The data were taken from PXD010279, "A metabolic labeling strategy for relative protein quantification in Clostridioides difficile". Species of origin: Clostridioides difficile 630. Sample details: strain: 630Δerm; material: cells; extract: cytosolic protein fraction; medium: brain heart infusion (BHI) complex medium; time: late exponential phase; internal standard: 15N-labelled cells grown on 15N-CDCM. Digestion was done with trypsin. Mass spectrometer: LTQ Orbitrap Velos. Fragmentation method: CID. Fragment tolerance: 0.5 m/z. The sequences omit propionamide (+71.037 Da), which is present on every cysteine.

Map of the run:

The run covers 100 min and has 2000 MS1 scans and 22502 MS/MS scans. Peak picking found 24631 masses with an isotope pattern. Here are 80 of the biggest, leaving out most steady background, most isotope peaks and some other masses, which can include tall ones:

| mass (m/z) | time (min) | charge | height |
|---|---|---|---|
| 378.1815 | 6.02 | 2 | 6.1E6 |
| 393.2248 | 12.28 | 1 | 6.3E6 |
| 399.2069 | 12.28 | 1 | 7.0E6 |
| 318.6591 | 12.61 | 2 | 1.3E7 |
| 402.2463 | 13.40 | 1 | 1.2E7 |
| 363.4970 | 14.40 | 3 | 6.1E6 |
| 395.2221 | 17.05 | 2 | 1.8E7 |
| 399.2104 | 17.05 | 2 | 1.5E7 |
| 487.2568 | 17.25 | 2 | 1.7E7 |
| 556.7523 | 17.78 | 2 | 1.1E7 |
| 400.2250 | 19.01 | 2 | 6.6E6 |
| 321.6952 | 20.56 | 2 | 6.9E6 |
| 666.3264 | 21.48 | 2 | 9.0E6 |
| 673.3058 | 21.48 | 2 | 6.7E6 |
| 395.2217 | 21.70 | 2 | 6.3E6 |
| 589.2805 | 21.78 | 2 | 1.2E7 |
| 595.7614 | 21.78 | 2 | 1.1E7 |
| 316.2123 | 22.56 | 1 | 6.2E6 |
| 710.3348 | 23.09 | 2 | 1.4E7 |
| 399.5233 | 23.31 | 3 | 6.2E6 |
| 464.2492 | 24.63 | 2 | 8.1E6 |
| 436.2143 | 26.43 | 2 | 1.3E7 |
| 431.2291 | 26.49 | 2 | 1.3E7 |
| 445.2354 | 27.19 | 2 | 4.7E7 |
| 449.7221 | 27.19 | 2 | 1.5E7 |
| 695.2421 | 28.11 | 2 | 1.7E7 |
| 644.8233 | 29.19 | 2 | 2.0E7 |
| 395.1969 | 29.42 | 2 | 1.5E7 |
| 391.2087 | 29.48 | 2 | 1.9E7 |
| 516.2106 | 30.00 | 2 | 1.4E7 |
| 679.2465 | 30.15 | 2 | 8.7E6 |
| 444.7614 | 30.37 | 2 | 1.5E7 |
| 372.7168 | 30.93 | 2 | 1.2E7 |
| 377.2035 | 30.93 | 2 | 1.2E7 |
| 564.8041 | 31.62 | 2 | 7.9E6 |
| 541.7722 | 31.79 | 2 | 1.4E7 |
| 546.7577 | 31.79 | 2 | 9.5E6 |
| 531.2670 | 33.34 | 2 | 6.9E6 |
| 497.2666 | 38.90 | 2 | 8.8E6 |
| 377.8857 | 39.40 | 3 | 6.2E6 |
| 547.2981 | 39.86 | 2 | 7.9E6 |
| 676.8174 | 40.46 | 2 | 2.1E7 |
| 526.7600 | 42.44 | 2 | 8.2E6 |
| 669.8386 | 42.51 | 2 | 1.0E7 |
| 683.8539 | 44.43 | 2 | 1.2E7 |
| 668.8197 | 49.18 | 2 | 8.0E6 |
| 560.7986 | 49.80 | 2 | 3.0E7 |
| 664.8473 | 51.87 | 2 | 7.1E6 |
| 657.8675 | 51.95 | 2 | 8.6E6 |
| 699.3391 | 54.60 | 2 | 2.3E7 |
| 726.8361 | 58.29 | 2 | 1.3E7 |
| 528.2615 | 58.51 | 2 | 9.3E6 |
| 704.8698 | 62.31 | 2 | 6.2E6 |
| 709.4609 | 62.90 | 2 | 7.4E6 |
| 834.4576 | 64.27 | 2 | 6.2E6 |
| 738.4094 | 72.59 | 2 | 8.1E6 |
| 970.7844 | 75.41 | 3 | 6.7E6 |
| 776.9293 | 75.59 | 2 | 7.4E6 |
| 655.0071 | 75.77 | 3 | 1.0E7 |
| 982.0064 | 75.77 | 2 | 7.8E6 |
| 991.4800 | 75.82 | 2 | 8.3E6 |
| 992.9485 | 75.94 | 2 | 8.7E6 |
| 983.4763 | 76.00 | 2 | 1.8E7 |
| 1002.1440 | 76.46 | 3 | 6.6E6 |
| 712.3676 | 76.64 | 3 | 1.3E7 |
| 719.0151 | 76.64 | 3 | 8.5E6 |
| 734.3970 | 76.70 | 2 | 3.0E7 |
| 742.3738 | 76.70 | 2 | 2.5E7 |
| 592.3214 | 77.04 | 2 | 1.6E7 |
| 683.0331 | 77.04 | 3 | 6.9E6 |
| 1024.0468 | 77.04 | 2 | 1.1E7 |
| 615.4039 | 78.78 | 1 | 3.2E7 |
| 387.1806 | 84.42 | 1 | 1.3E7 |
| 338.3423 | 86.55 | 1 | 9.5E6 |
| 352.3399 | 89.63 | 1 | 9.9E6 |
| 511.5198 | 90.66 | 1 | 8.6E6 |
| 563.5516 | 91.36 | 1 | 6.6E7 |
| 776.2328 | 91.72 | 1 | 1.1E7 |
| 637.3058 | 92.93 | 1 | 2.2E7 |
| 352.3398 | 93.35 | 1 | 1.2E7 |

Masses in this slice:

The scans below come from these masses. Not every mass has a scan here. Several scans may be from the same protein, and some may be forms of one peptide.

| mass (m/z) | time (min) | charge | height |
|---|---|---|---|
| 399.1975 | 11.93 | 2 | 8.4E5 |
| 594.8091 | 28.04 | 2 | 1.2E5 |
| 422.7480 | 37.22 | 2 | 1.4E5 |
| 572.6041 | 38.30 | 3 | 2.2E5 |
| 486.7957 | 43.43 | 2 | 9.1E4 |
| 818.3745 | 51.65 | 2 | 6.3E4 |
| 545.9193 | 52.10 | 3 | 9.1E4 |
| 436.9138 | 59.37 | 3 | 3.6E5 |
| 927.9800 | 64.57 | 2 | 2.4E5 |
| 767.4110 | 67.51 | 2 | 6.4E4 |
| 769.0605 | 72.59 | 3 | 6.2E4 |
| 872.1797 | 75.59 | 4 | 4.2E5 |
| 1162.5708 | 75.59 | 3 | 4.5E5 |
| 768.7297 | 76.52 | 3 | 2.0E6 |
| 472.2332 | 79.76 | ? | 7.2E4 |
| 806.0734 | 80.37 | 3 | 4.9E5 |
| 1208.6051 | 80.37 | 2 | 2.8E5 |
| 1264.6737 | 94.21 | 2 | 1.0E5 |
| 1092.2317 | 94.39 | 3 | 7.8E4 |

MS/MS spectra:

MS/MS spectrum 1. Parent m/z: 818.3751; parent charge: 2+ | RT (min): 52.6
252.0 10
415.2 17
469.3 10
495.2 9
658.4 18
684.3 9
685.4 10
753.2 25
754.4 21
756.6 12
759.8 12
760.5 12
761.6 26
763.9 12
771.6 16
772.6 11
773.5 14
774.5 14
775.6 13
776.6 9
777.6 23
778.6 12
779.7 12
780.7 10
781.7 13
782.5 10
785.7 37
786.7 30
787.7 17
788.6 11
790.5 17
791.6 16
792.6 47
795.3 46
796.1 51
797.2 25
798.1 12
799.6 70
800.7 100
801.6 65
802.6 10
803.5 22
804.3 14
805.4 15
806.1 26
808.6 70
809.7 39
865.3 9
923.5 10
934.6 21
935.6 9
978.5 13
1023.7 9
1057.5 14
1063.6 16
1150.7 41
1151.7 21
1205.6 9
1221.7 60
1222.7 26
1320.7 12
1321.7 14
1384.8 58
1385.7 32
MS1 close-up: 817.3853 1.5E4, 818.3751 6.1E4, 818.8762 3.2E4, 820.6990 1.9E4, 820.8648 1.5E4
What each peak is: 415.2 [b3] | 469.3 [b4-NH3] | 495.2 [y4] | 658.4 [y5] | 685.4 [b6-NH3] | 761.6 [y12++] | 771.6 [y6] | 865.3 [b7] | 934.6 [y7] | 935.6 [y7 M+1] | 978.5 [b8] | 1063.6 [y8] | 1150.7 [y9] | 1151.7 [y9 M+1] | 1221.7 [y10] | 1222.7 [y10 M+1] | 1384.8 [y11] | 1385.7 [y11 M+1]
Plausible peptides: {"NHYASEYIYNAYK": "very strong, 99%"}
Source protein: Aldehyde-alcohol dehydrogenase (adhE_1, A0AB74Q8D4)

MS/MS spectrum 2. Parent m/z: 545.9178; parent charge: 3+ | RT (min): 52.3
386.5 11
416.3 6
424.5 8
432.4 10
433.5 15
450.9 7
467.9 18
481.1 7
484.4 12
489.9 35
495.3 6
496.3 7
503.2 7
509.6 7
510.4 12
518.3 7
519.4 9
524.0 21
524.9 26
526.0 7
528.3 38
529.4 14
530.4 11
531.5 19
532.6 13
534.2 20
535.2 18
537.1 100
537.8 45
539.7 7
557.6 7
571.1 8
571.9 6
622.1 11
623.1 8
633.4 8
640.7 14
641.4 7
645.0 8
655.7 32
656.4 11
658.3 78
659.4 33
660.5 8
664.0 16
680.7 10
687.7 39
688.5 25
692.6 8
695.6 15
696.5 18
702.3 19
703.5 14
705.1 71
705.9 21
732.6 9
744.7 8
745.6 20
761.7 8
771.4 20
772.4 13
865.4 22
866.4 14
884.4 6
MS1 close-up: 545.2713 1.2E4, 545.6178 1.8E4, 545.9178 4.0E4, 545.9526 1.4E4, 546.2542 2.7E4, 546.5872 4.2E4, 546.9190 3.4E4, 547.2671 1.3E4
The same neutral mass as scan 1, at another charge and at about the same time. Shared peaks include that scan's b7, y4, y5, y6 and y12++.
What each peak is: 386.5 [y6++] | 433.5 [b7++] | 467.9 [y7++] | 489.9 [b8++] | 495.3 [y4] | 658.3 [y5] | 659.4 [y5 M+1] | 664.0 [b11++] | 702.3 [b6] | 745.6 [b12++] | 761.7 [y12++] | 771.4 [y6] | 772.4 [y6 M+1] | 865.4 [b7] | 866.4 [b7 M+1]
Plausible peptides: {"NHYASEYIYNAYK": "very strong, 99%"}
Source protein: Aldehyde-alcohol dehydrogenase (adhE_1, A0AB74Q8D4)

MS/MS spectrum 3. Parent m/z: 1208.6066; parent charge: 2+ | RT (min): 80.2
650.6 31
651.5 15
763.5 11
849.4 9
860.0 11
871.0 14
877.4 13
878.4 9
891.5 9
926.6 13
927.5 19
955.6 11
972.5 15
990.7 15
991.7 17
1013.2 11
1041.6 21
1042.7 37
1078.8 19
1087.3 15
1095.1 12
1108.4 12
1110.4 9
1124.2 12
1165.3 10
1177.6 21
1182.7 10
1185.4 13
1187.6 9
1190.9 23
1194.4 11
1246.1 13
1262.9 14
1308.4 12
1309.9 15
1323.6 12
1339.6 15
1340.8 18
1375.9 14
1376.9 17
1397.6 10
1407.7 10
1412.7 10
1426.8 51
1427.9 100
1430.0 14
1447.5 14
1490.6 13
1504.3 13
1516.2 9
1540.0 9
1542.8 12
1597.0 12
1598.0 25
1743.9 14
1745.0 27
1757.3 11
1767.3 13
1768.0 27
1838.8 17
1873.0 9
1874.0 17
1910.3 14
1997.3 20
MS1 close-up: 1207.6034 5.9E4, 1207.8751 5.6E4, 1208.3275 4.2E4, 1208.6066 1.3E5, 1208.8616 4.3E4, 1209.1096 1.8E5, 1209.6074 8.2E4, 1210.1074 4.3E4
What each peak is: 650.6 [y6] | 651.5 [y6 M+1] | 763.5 [y7] | 849.4 [a8] | 877.4 [b8] | 878.4 [b8 M+1] | 926.6 [y8] | 972.5 [b9-H2O] | 990.7 [b9] | 1041.6 [y9] | 1187.6 [b11-H2O] | 1339.6 [y12] | 1375.9 [b13] | 1426.8 [y13] | 1490.6 [b14] | 1540.0 [y14] | 1597.0 [y15] | 1743.9 [y16] | 1873.0 [y17]
Plausible peptides: {"DISDIEFGISQGIDYIAASFVR": "very strong, 99%"}
Source protein: Pyruvate kinase (pyk, Q180P2)

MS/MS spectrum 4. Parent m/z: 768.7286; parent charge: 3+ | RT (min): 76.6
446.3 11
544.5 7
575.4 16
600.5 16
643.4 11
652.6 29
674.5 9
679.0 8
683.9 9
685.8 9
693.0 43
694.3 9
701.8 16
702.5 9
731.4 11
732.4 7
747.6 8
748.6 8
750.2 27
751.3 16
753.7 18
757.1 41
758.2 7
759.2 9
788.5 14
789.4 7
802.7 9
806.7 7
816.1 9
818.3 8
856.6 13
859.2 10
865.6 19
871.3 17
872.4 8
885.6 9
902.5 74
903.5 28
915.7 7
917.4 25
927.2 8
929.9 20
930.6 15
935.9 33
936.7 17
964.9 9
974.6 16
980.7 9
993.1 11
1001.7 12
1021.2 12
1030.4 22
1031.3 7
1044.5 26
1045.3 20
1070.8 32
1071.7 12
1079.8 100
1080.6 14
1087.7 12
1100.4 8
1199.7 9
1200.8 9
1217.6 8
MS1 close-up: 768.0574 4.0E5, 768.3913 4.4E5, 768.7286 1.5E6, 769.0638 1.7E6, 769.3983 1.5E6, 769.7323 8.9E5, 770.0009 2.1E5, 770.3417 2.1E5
What each peak is: 446.3 [y4] | 544.5 [b10++] | 575.4 [y5] | 600.5 [b5 or y11-H2O++] | 652.6 [b12++] | 674.5 [y6] | 693.0 [b13-H2O++] | 701.8 [b13++] | 731.4 [b6] | 759.2 [b14++] | 788.5 [y7] | 789.4 [y7 M+1] | 816.1 [b15++] | 818.3 [b7] | 865.6 [b16++] | 902.5 [y8] | 903.5 [y8 M+1] | 917.4 [b8] | 974.6 [b9] | 1001.7 [y9] | 1030.4 [b19++] | 1070.8 [b20-H2O++] | 1079.8 [b20++] | 1087.7 [b10] | 1217.6 [y11]
Plausible peptides: {"KENEVMSVGLDTVNNVESLVK": "very strong, 99%"}
Source protein: Aldehyde-alcohol dehydrogenase (adhE_1, A0AB74Q8D4)

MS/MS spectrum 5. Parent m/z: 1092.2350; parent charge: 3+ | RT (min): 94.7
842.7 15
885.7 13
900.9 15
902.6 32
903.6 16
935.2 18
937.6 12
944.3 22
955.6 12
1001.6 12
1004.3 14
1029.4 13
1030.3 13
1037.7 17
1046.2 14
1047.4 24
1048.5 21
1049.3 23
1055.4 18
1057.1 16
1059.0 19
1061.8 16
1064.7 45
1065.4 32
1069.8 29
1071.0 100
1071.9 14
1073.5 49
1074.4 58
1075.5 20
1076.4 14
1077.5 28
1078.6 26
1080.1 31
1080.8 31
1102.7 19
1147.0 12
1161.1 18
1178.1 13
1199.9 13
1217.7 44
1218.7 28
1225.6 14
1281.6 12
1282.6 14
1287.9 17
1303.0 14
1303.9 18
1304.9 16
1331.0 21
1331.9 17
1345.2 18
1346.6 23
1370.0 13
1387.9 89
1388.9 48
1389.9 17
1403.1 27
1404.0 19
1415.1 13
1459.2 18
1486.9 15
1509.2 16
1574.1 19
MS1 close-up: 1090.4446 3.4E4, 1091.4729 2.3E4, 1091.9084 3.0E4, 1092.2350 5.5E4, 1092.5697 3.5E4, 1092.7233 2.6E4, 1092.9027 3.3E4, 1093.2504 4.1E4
What each peak is: 902.6 [y8] | 903.6 [y8 M+1] | 937.6 [b8-NH3] | 944.3 [b16++] | 1001.6 [y9] | 1029.4 [b18++] | 1064.7 [b9-H2O] | 1102.7 [y10] | 1217.7 [y11] | 1218.7 [y11 M+1] | 1331.0 [y12] | 1331.9 [y12 M+1] | 1387.9 [y13] | 1388.9 [y13 M+1] | 1403.1 [y25++] | 1415.1 [b25++] | 1486.9 [y14] | 1509.2 [y27++]
Plausible peptides: {"EQVIIENKKENEVM(ox)SVGLDTVNNVESLVK at M+1": "moderate, 75%", "EQVIIENKKEN(deam)EVM(ox)SVGLDTVNNVESLVK": "very weak, 15%", "EQVIIEN(deam)KKENEVM(ox)SVGLDTVNNVESLVK": "very weak, 5%"}
Source protein: Aldehyde-alcohol dehydrogenase (adhE_1, A0AB74Q8D4)

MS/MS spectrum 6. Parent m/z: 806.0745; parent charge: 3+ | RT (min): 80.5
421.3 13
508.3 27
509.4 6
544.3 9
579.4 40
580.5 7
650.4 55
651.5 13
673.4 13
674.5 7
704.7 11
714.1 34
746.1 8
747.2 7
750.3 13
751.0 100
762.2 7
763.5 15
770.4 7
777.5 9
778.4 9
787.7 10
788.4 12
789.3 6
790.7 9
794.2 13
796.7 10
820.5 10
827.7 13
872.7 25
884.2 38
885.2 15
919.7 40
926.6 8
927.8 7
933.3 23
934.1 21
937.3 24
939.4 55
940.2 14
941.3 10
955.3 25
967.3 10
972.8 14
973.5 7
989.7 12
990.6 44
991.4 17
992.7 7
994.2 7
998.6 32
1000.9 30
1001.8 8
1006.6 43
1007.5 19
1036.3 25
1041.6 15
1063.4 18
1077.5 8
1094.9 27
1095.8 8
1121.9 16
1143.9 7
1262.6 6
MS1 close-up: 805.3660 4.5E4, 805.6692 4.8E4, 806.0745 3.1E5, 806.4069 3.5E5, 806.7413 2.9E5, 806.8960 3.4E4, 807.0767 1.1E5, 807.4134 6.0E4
The same neutral mass as scan 3, in a different charge state and at about the same time. Recurring here: scan 3's b9, y6, y7, y8 and y9.
What each peak is: 421.3 [y3] | 508.3 [y4] | 509.4 [y4 M+1] | 544.3 [b5] | 579.4 [y5] | 580.5 [y5 M+1] | 650.4 [y6] | 651.5 [y6 M+1] | 673.4 [b6] | 674.5 [b6 M+1] | 714.1 [y13++] | 746.1 [b14++] | 763.5 [y7] | 770.4 [y14++] | 820.5 [b7] | 827.7 [b15++] | 872.7 [y16++] | 884.2 [b16++] | 919.7 [b17++] | 926.6 [y8] | 937.3 [y17++] | 955.3 [b18++] | 973.5 [b9-NH3] | 989.7 [b19-H2O++] | 990.6 [b9] | 991.4 [b9 M+1] | 998.6 [b19++] | 1041.6 [y9] | 1077.5 [b10] | 1094.9 [y20++] | 1121.9 [b21++] | 1262.6 [b12]
Plausible peptides: {"DISDIEFGISQGIDYIAASFVR": "very strong, 99%"}
Source protein: Pyruvate kinase (pyk, Q180P2)

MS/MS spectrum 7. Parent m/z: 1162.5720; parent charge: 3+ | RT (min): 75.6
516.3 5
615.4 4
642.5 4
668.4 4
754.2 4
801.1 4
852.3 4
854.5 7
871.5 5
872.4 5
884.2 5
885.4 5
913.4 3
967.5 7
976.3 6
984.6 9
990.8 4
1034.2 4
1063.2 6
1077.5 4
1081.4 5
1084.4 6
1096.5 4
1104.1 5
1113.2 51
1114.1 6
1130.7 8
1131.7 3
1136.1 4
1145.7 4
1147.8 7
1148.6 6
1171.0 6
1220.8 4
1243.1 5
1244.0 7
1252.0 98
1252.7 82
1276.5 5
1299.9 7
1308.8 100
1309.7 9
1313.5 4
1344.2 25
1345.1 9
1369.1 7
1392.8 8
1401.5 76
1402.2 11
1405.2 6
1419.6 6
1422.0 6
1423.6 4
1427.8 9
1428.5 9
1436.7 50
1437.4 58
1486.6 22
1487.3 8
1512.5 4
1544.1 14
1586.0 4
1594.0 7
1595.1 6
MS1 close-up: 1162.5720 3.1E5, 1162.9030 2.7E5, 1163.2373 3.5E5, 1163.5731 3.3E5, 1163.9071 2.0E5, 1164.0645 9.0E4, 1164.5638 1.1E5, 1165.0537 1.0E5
What each peak is: 516.3 [b5] | 615.4 [b6] | 642.5 [y6] | 668.4 [b7-H2O] | 871.5 [b9] | 884.2 [y17++] | 984.6 [b10] | 1252.0 [y24++] | 1419.6 [y14] | 1594.0 [y31++]
Plausible peptides: {"AEVTDVANAIYDGTDAIM(ox)LSGETAAGKYPVEAVK": "strong, 90%"}
Source protein: Pyruvate kinase (pyk, Q180P2)

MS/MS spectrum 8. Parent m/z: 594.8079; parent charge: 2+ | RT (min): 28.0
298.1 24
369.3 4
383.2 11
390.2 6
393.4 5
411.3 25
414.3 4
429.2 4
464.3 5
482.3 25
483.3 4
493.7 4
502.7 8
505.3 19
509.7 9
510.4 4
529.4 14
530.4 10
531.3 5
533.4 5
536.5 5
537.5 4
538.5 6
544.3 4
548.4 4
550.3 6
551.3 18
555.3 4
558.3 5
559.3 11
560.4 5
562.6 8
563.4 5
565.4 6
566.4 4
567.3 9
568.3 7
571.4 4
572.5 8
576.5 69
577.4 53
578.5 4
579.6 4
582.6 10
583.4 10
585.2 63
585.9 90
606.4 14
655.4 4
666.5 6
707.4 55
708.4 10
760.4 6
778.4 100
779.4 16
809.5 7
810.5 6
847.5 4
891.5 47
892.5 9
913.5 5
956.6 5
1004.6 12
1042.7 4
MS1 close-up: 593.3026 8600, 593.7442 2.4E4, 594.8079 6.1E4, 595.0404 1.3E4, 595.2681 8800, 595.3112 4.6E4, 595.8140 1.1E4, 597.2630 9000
What each peak is: 298.1 [b3] | 383.2 [a4] | 390.2 [y3] | 393.4 [b4-H2O] | 411.3 [b4] | 464.3 [b5-H2O] | 482.3 [b5] | 483.3 [b5 M+1] | 505.3 [y4] | 551.3 [y10++] | 565.4 [b6-H2O] | 585.9 [prec-H2O++] | 606.4 [y5] | 666.5 [b7-H2O] | 707.4 [y6] | 708.4 [y6 M+1] | 760.4 [y7-H2O] | 778.4 [y7] | 779.4 [y7 M+1] | 891.5 [y8] | 892.5 [y8 M+1] | 913.5 [b9] | 1004.6 [y9] | 1042.7 [b10]
Plausible peptides: {"SPIIATTN(deam)NEK": "moderate, 80%", "SPIIATTNN(deam)EK": "very weak, 15%"}
Source protein: Pyruvate kinase (pyk, Q180P2)

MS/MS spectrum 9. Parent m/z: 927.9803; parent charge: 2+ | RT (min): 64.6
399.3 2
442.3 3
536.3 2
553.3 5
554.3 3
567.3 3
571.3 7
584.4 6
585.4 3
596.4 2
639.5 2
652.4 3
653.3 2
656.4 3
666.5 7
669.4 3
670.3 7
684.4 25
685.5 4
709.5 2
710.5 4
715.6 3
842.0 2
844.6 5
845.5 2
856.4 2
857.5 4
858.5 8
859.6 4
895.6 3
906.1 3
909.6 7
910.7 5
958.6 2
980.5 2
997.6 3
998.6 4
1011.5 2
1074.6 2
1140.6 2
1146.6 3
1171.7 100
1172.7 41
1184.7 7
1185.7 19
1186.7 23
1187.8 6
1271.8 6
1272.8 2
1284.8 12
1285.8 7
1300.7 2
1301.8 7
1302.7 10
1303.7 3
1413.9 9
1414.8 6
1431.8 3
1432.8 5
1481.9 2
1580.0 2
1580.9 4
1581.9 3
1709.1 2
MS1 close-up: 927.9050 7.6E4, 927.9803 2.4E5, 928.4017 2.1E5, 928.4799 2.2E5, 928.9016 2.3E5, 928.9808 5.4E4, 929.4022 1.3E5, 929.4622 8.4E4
What each peak is: 442.3 [b5] | 553.3 [b6-H2O] | 571.3 [b6] | 584.4 [y5] | 585.4 [y5 M+1] | 656.4 [a7] | 666.5 [b7-H2O] | 684.4 [b7] | 685.5 [b7 M+1] | 715.6 [y6] | 844.6 [y7] | 845.5 [y7 M+1] | 1011.5 [b10] | 1074.6 [y9] | 1140.6 [b11] | 1171.7 [y10] | 1172.7 [y10 M+1] | 1271.8 [b12] | 1272.8 [b12 M+1] | 1284.8 [y11] | 1285.8 [y11 M+1] | 1413.9 [y12] | 1414.8 [y12 M+1] | 1481.9 [b14] | 1580.9 [b15] | 1581.9 [b15 M+1] | 1709.1 [b16]
Plausible peptides: {"GDLGVEIPTEEMPIVQK": "very strong, 99%"}
Source protein: Pyruvate kinase (pyk, Q180P2)

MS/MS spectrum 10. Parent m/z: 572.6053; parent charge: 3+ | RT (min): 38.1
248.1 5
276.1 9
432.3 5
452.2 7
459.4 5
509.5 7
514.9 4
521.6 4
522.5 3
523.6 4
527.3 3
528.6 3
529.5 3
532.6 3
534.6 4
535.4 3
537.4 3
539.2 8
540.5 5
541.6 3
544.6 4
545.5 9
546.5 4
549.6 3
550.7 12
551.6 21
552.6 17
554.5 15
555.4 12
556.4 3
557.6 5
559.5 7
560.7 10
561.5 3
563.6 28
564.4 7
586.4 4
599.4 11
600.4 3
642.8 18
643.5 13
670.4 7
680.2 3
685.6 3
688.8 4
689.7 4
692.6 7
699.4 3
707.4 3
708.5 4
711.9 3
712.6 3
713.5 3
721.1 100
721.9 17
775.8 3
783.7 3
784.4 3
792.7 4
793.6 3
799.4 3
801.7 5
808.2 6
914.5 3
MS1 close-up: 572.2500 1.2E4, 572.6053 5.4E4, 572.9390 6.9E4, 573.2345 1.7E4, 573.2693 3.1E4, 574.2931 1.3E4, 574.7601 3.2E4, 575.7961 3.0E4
What each peak is: 276.1 [b2] | 432.3 [b4] | 545.5 [b5] | 546.5 [b5 M+1] | 550.7 [b10-H2O++ or b10-NH3++] | 599.4 [y5] | 600.4 [y5 M+1] | 642.8 [y11++] | 670.4 [y6] | 721.1 [y13++] | 914.5 [y8]
Plausible peptides: {"TCGVIEKDEAFGM(ox)TK": "very strong, 99%"}
Source protein: Aldehyde-alcohol dehydrogenase (adhE_1, A0AB74Q8D4)

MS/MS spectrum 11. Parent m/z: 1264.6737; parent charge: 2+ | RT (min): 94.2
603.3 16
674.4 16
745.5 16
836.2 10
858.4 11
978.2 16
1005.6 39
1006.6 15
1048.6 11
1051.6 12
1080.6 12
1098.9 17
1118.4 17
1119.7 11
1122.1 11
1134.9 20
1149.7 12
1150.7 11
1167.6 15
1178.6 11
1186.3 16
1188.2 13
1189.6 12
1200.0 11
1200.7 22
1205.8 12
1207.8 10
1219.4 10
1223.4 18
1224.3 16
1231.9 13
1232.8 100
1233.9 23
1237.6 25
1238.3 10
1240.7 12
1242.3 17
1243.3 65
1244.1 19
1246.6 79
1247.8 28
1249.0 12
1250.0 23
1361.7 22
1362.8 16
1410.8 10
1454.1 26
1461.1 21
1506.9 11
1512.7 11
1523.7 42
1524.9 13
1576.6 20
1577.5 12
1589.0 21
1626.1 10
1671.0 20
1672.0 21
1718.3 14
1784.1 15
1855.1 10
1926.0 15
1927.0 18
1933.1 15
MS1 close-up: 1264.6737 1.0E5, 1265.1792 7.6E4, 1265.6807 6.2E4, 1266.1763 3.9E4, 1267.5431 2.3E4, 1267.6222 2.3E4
What each peak is: 603.3 [y6] | 674.4 [y7] | 745.5 [y8] | 858.4 [y9] | 1005.6 [y10] | 1006.6 [y10 M+1] | 1048.6 [y19++] | 1051.6 [b9-NH3] | 1134.9 [y21++ or b21++] | 1149.7 [b10-H2O] | 1167.6 [b10] | 1246.6 [y12] | 1247.8 [y12 M+1] | 1361.7 [y13] | 1362.8 [y13 M+1] | 1410.8 [b12] | 1461.1 [y14] | 1523.7 [b13] | 1524.9 [b13 M+1] | 1589.0 [y15] | 1671.0 [b14] | 1672.0 [b14 M+1] | 1784.1 [b15] | 1855.1 [b16] | 1926.0 [b17] | 1927.0 [b17 M+1] | 1933.1 [y18]
Plausible peptides: {"IFATYSQEQVDKIFLAASLAANK": "very strong, 99%"}
Source protein: Aldehyde-alcohol dehydrogenase (adhE_1, A0AB74Q8D4)

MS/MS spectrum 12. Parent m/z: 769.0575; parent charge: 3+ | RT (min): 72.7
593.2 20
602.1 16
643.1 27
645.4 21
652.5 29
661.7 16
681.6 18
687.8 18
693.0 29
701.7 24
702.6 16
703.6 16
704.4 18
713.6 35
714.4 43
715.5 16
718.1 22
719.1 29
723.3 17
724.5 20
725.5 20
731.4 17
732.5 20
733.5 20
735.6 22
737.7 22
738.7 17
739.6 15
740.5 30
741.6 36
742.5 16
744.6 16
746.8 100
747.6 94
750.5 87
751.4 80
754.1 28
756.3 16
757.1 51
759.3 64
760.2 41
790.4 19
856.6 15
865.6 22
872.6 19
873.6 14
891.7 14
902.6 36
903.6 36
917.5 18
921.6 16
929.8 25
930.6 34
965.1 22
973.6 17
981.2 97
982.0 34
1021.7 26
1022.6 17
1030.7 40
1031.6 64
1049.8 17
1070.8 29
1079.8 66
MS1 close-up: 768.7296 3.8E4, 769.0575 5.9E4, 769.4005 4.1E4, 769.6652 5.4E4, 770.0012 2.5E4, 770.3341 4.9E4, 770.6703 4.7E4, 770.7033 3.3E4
Against scan 4, the neutral mass is about 0.99 Da heavier. Shared peaks include that scan's b6, b8, b12++, b14++ and b19++.
What each peak is: 602.1 [b11++] | 652.5 [b12++] | 731.4 [b6] | 744.6 [y14++] | 759.3 [b14++] | 917.5 [b8] | 930.6 [b17++] | 1030.7 [b19++]
Plausible peptides: {"KENEVMSVGLDTVN(deam)NVESLVK": "weak, 60%", "KENEVMSVGLDTVNN(deam)VESLVK": "very weak, 25%", "KEN(deam)EVMSVGLDTVNNVESLVK": "very weak, 5%"}
Source protein: Aldehyde-alcohol dehydrogenase (adhE_1, A0AB74Q8D4)

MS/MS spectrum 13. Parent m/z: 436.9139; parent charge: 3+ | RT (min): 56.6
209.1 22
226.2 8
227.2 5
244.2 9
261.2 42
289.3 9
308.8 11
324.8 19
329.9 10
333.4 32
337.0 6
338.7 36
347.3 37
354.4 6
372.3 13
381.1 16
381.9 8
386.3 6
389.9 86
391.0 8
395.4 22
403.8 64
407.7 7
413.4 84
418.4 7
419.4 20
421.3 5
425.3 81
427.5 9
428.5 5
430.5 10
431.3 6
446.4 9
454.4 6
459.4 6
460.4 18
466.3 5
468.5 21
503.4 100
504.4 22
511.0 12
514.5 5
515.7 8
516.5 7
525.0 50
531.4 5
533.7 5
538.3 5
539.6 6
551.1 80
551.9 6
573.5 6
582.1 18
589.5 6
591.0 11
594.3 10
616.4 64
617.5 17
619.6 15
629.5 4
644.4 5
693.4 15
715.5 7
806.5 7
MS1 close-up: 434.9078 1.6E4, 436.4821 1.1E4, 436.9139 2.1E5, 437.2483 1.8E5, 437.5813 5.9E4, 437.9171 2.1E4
What each peak is: 209.1 [b2] | 244.2 [y2-NH3] | 261.2 [y2] | 308.8 [y5++] | 347.3 [b6++] | 372.3 [y3-H2O] | 403.8 [b7++] | 413.4 [y10+++ or y7-H2O++] | 460.4 [b8++] | 466.3 [b4] | 503.4 [y4] | 504.4 [y4 M+1] | 525.0 [b9++] | 551.1 [y9++] | 582.1 [b10++] | 594.3 [b5] | 616.4 [y5] | 617.5 [y5 M+1] | 619.6 [y10++] | 693.4 [b6] | 715.5 [y6] | 806.5 [b7]
Plausible peptides: {"AHKEQVIIENK": "very strong, 99%"}
Source protein: Aldehyde-alcohol dehydrogenase (adhE_1, A0AB74Q8D4)

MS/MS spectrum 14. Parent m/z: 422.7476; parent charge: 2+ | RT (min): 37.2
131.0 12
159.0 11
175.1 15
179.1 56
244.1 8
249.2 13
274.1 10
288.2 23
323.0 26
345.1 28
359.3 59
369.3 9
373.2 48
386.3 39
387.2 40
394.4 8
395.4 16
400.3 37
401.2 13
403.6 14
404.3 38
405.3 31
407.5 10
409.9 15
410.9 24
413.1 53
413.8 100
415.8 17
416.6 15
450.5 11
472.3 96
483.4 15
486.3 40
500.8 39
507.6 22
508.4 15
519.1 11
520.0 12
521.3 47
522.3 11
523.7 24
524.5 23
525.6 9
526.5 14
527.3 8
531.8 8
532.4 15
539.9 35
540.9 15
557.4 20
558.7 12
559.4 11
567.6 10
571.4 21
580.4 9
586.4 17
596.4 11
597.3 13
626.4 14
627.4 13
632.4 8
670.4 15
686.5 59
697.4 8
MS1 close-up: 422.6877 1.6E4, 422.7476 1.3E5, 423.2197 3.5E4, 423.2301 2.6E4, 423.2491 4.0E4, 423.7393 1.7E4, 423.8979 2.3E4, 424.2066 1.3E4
What each peak is: 131.0 [a2] | 159.0 [b2] | 175.1 [y1] | 274.1 [b3] | 288.2 [y2] | 359.3 [y3] | 373.2 [b4] | 387.2 [y7++] | 413.8 [prec-H2O++] | 472.3 [y4] | 486.3 [b5] | 557.4 [b6] | 571.4 [y5] | 670.4 [b7] | 686.5 [y6]
Plausible peptides: {"ASDVLAIR": "very strong, 99%"}
Source protein: Pyruvate kinase (pyk, Q180P2)

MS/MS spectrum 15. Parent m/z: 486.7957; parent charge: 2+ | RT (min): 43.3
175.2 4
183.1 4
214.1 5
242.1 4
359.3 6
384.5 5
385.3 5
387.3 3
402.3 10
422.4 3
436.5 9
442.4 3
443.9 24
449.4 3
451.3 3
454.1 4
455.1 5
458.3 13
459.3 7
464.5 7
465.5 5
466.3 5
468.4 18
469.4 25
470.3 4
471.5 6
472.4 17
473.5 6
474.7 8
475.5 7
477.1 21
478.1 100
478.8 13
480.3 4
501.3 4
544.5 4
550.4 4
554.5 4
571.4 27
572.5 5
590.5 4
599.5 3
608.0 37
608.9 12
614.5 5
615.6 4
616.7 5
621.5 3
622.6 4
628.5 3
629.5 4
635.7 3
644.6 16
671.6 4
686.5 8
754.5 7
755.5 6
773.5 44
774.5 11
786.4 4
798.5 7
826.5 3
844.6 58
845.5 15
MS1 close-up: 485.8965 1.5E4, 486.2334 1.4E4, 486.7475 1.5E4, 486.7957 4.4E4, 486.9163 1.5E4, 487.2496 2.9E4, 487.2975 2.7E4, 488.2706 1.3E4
Compared with scan 14, the neutral mass is about 128.10 Da heavier. Recurring here: scan 14's y1, y3, y4, y5 and y6. Shifted by that mass: that scan's b3 to 402.3 (b4 here), b4 to 501.3 (b5 here), b5 to 614.5 (b6 here), b7 to 798.5 (b8 here).
What each peak is: 175.2 [y1] | 183.1 [b2-NH3] | 359.3 [y3] | 402.3 [b4] | 472.4 [y4] | 473.5 [y4 M+1] | 478.1 [prec-H2O++] | 501.3 [b5] | 554.5 [y5-NH3] | 571.4 [y5] | 572.5 [y5 M+1] | 614.5 [b6] | 686.5 [y6] | 773.5 [y7] | 774.5 [y7 M+1] | 798.5 [b8] | 826.5 [y8-H2O] | 844.6 [y8] | 845.5 [y8 M+1]
Plausible peptides: {"KASDVLAIR": "very strong, 99%"}
Source protein: Pyruvate kinase (pyk, Q180P2)

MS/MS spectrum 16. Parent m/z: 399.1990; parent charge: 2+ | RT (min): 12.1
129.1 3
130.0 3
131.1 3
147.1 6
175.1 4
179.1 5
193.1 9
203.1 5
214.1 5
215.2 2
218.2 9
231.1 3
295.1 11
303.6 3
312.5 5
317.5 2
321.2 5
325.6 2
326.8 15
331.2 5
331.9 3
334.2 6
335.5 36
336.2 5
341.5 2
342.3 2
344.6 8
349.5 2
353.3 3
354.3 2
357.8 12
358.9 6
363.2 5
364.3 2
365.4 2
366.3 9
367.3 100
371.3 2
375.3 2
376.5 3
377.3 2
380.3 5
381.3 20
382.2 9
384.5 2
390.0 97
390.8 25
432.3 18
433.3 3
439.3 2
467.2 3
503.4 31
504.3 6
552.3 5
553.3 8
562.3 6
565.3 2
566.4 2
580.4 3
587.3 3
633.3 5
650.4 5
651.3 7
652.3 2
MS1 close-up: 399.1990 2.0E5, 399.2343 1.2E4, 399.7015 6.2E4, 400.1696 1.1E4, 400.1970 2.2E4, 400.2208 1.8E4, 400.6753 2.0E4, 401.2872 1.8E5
What each peak is: 129.1 [y1-H2O] | 147.1 [y1] | 218.2 [y2] | 295.1 [b2] | 366.3 [b3] | 390.0 [prec-H2O++] | 432.3 [y4] | 433.3 [y4 M+1] | 467.2 [b4] | 503.4 [y5] | 504.3 [y5 M+1] | 552.3 [a5] | 562.3 [b5-H2O] | 580.4 [b5] | 650.4 [y6] | 651.3 [b6] | 652.3 [b6 M+1]
Plausible peptides: {"M(ox)M(ox)ATIAK": "very strong, 99%"}
Source protein: Pyruvate kinase (pyk, Q180P2)

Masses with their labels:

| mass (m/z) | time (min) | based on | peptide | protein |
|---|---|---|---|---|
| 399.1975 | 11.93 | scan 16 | M(ox)M(ox)ATIAK | pyk |
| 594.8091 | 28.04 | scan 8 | SPIIATTN(deam)NEK (site uncertain) | pyk |
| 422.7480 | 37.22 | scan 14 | ASDVLAIR | pyk |
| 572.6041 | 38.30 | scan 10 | TCGVIEKDEAFGM(ox)TK | Aldehyde-alcohol dehydrogenase (A0AB74Q8D4) |
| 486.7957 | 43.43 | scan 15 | KASDVLAIR | pyk |
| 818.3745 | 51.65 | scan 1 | NHYASEYIYNAYK | Aldehyde-alcohol dehydrogenase (A0AB74Q8D4) |
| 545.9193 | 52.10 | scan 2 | NHYASEYIYNAYK | Aldehyde-alcohol dehydrogenase (A0AB74Q8D4) |
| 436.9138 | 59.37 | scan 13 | AHKEQVIIENK | Aldehyde-alcohol dehydrogenase (A0AB74Q8D4) |
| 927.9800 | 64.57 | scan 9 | GDLGVEIPTEEMPIVQK | pyk |
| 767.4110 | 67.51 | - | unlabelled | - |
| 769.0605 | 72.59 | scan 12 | KENEVMSVGLDTVN(deam)NVESLVK (site uncertain) | Aldehyde-alcohol dehydrogenase (A0AB74Q8D4) |
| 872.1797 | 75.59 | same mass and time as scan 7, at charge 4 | AEVTDVANAIYDGTDAIM(ox)LSGETAAGKYPVEAVK | pyk |
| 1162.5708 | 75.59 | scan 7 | AEVTDVANAIYDGTDAIM(ox)LSGETAAGKYPVEAVK | pyk |
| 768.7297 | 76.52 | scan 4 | KENEVMSVGLDTVNNVESLVK | Aldehyde-alcohol dehydrogenase (A0AB74Q8D4) |
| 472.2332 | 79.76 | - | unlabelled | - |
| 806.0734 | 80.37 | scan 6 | DISDIEFGISQGIDYIAASFVR | pyk |
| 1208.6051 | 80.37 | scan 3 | DISDIEFGISQGIDYIAASFVR | pyk |
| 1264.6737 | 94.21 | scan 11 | IFATYSQEQVDKIFLAASLAANK | Aldehyde-alcohol dehydrogenase (A0AB74Q8D4) |
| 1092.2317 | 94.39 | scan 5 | EQVIIENKKENEVM(ox)SVGLDTVNNVESLVK at M+1 (uncertain) | Aldehyde-alcohol dehydrogenase (A0AB74Q8D4) |

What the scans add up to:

- Scans 1, 2, 4, 5, 10, 11, 12 and 13: 6 peptides of Aldehyde-alcohol dehydrogenase (adhE_1, A0AB74Q8D4). These scans cover residues 2-33, 44-66, 91-103 and 107-121 of its 884 residues.
- Scans 3, 6, 7, 8, 9, 14, 15 and 16: 7 peptides of Pyruvate kinase (pyk, Q180P2). These scans cover residues 176-206, 247-263, 295-335 and 397-407 of its 586 residues.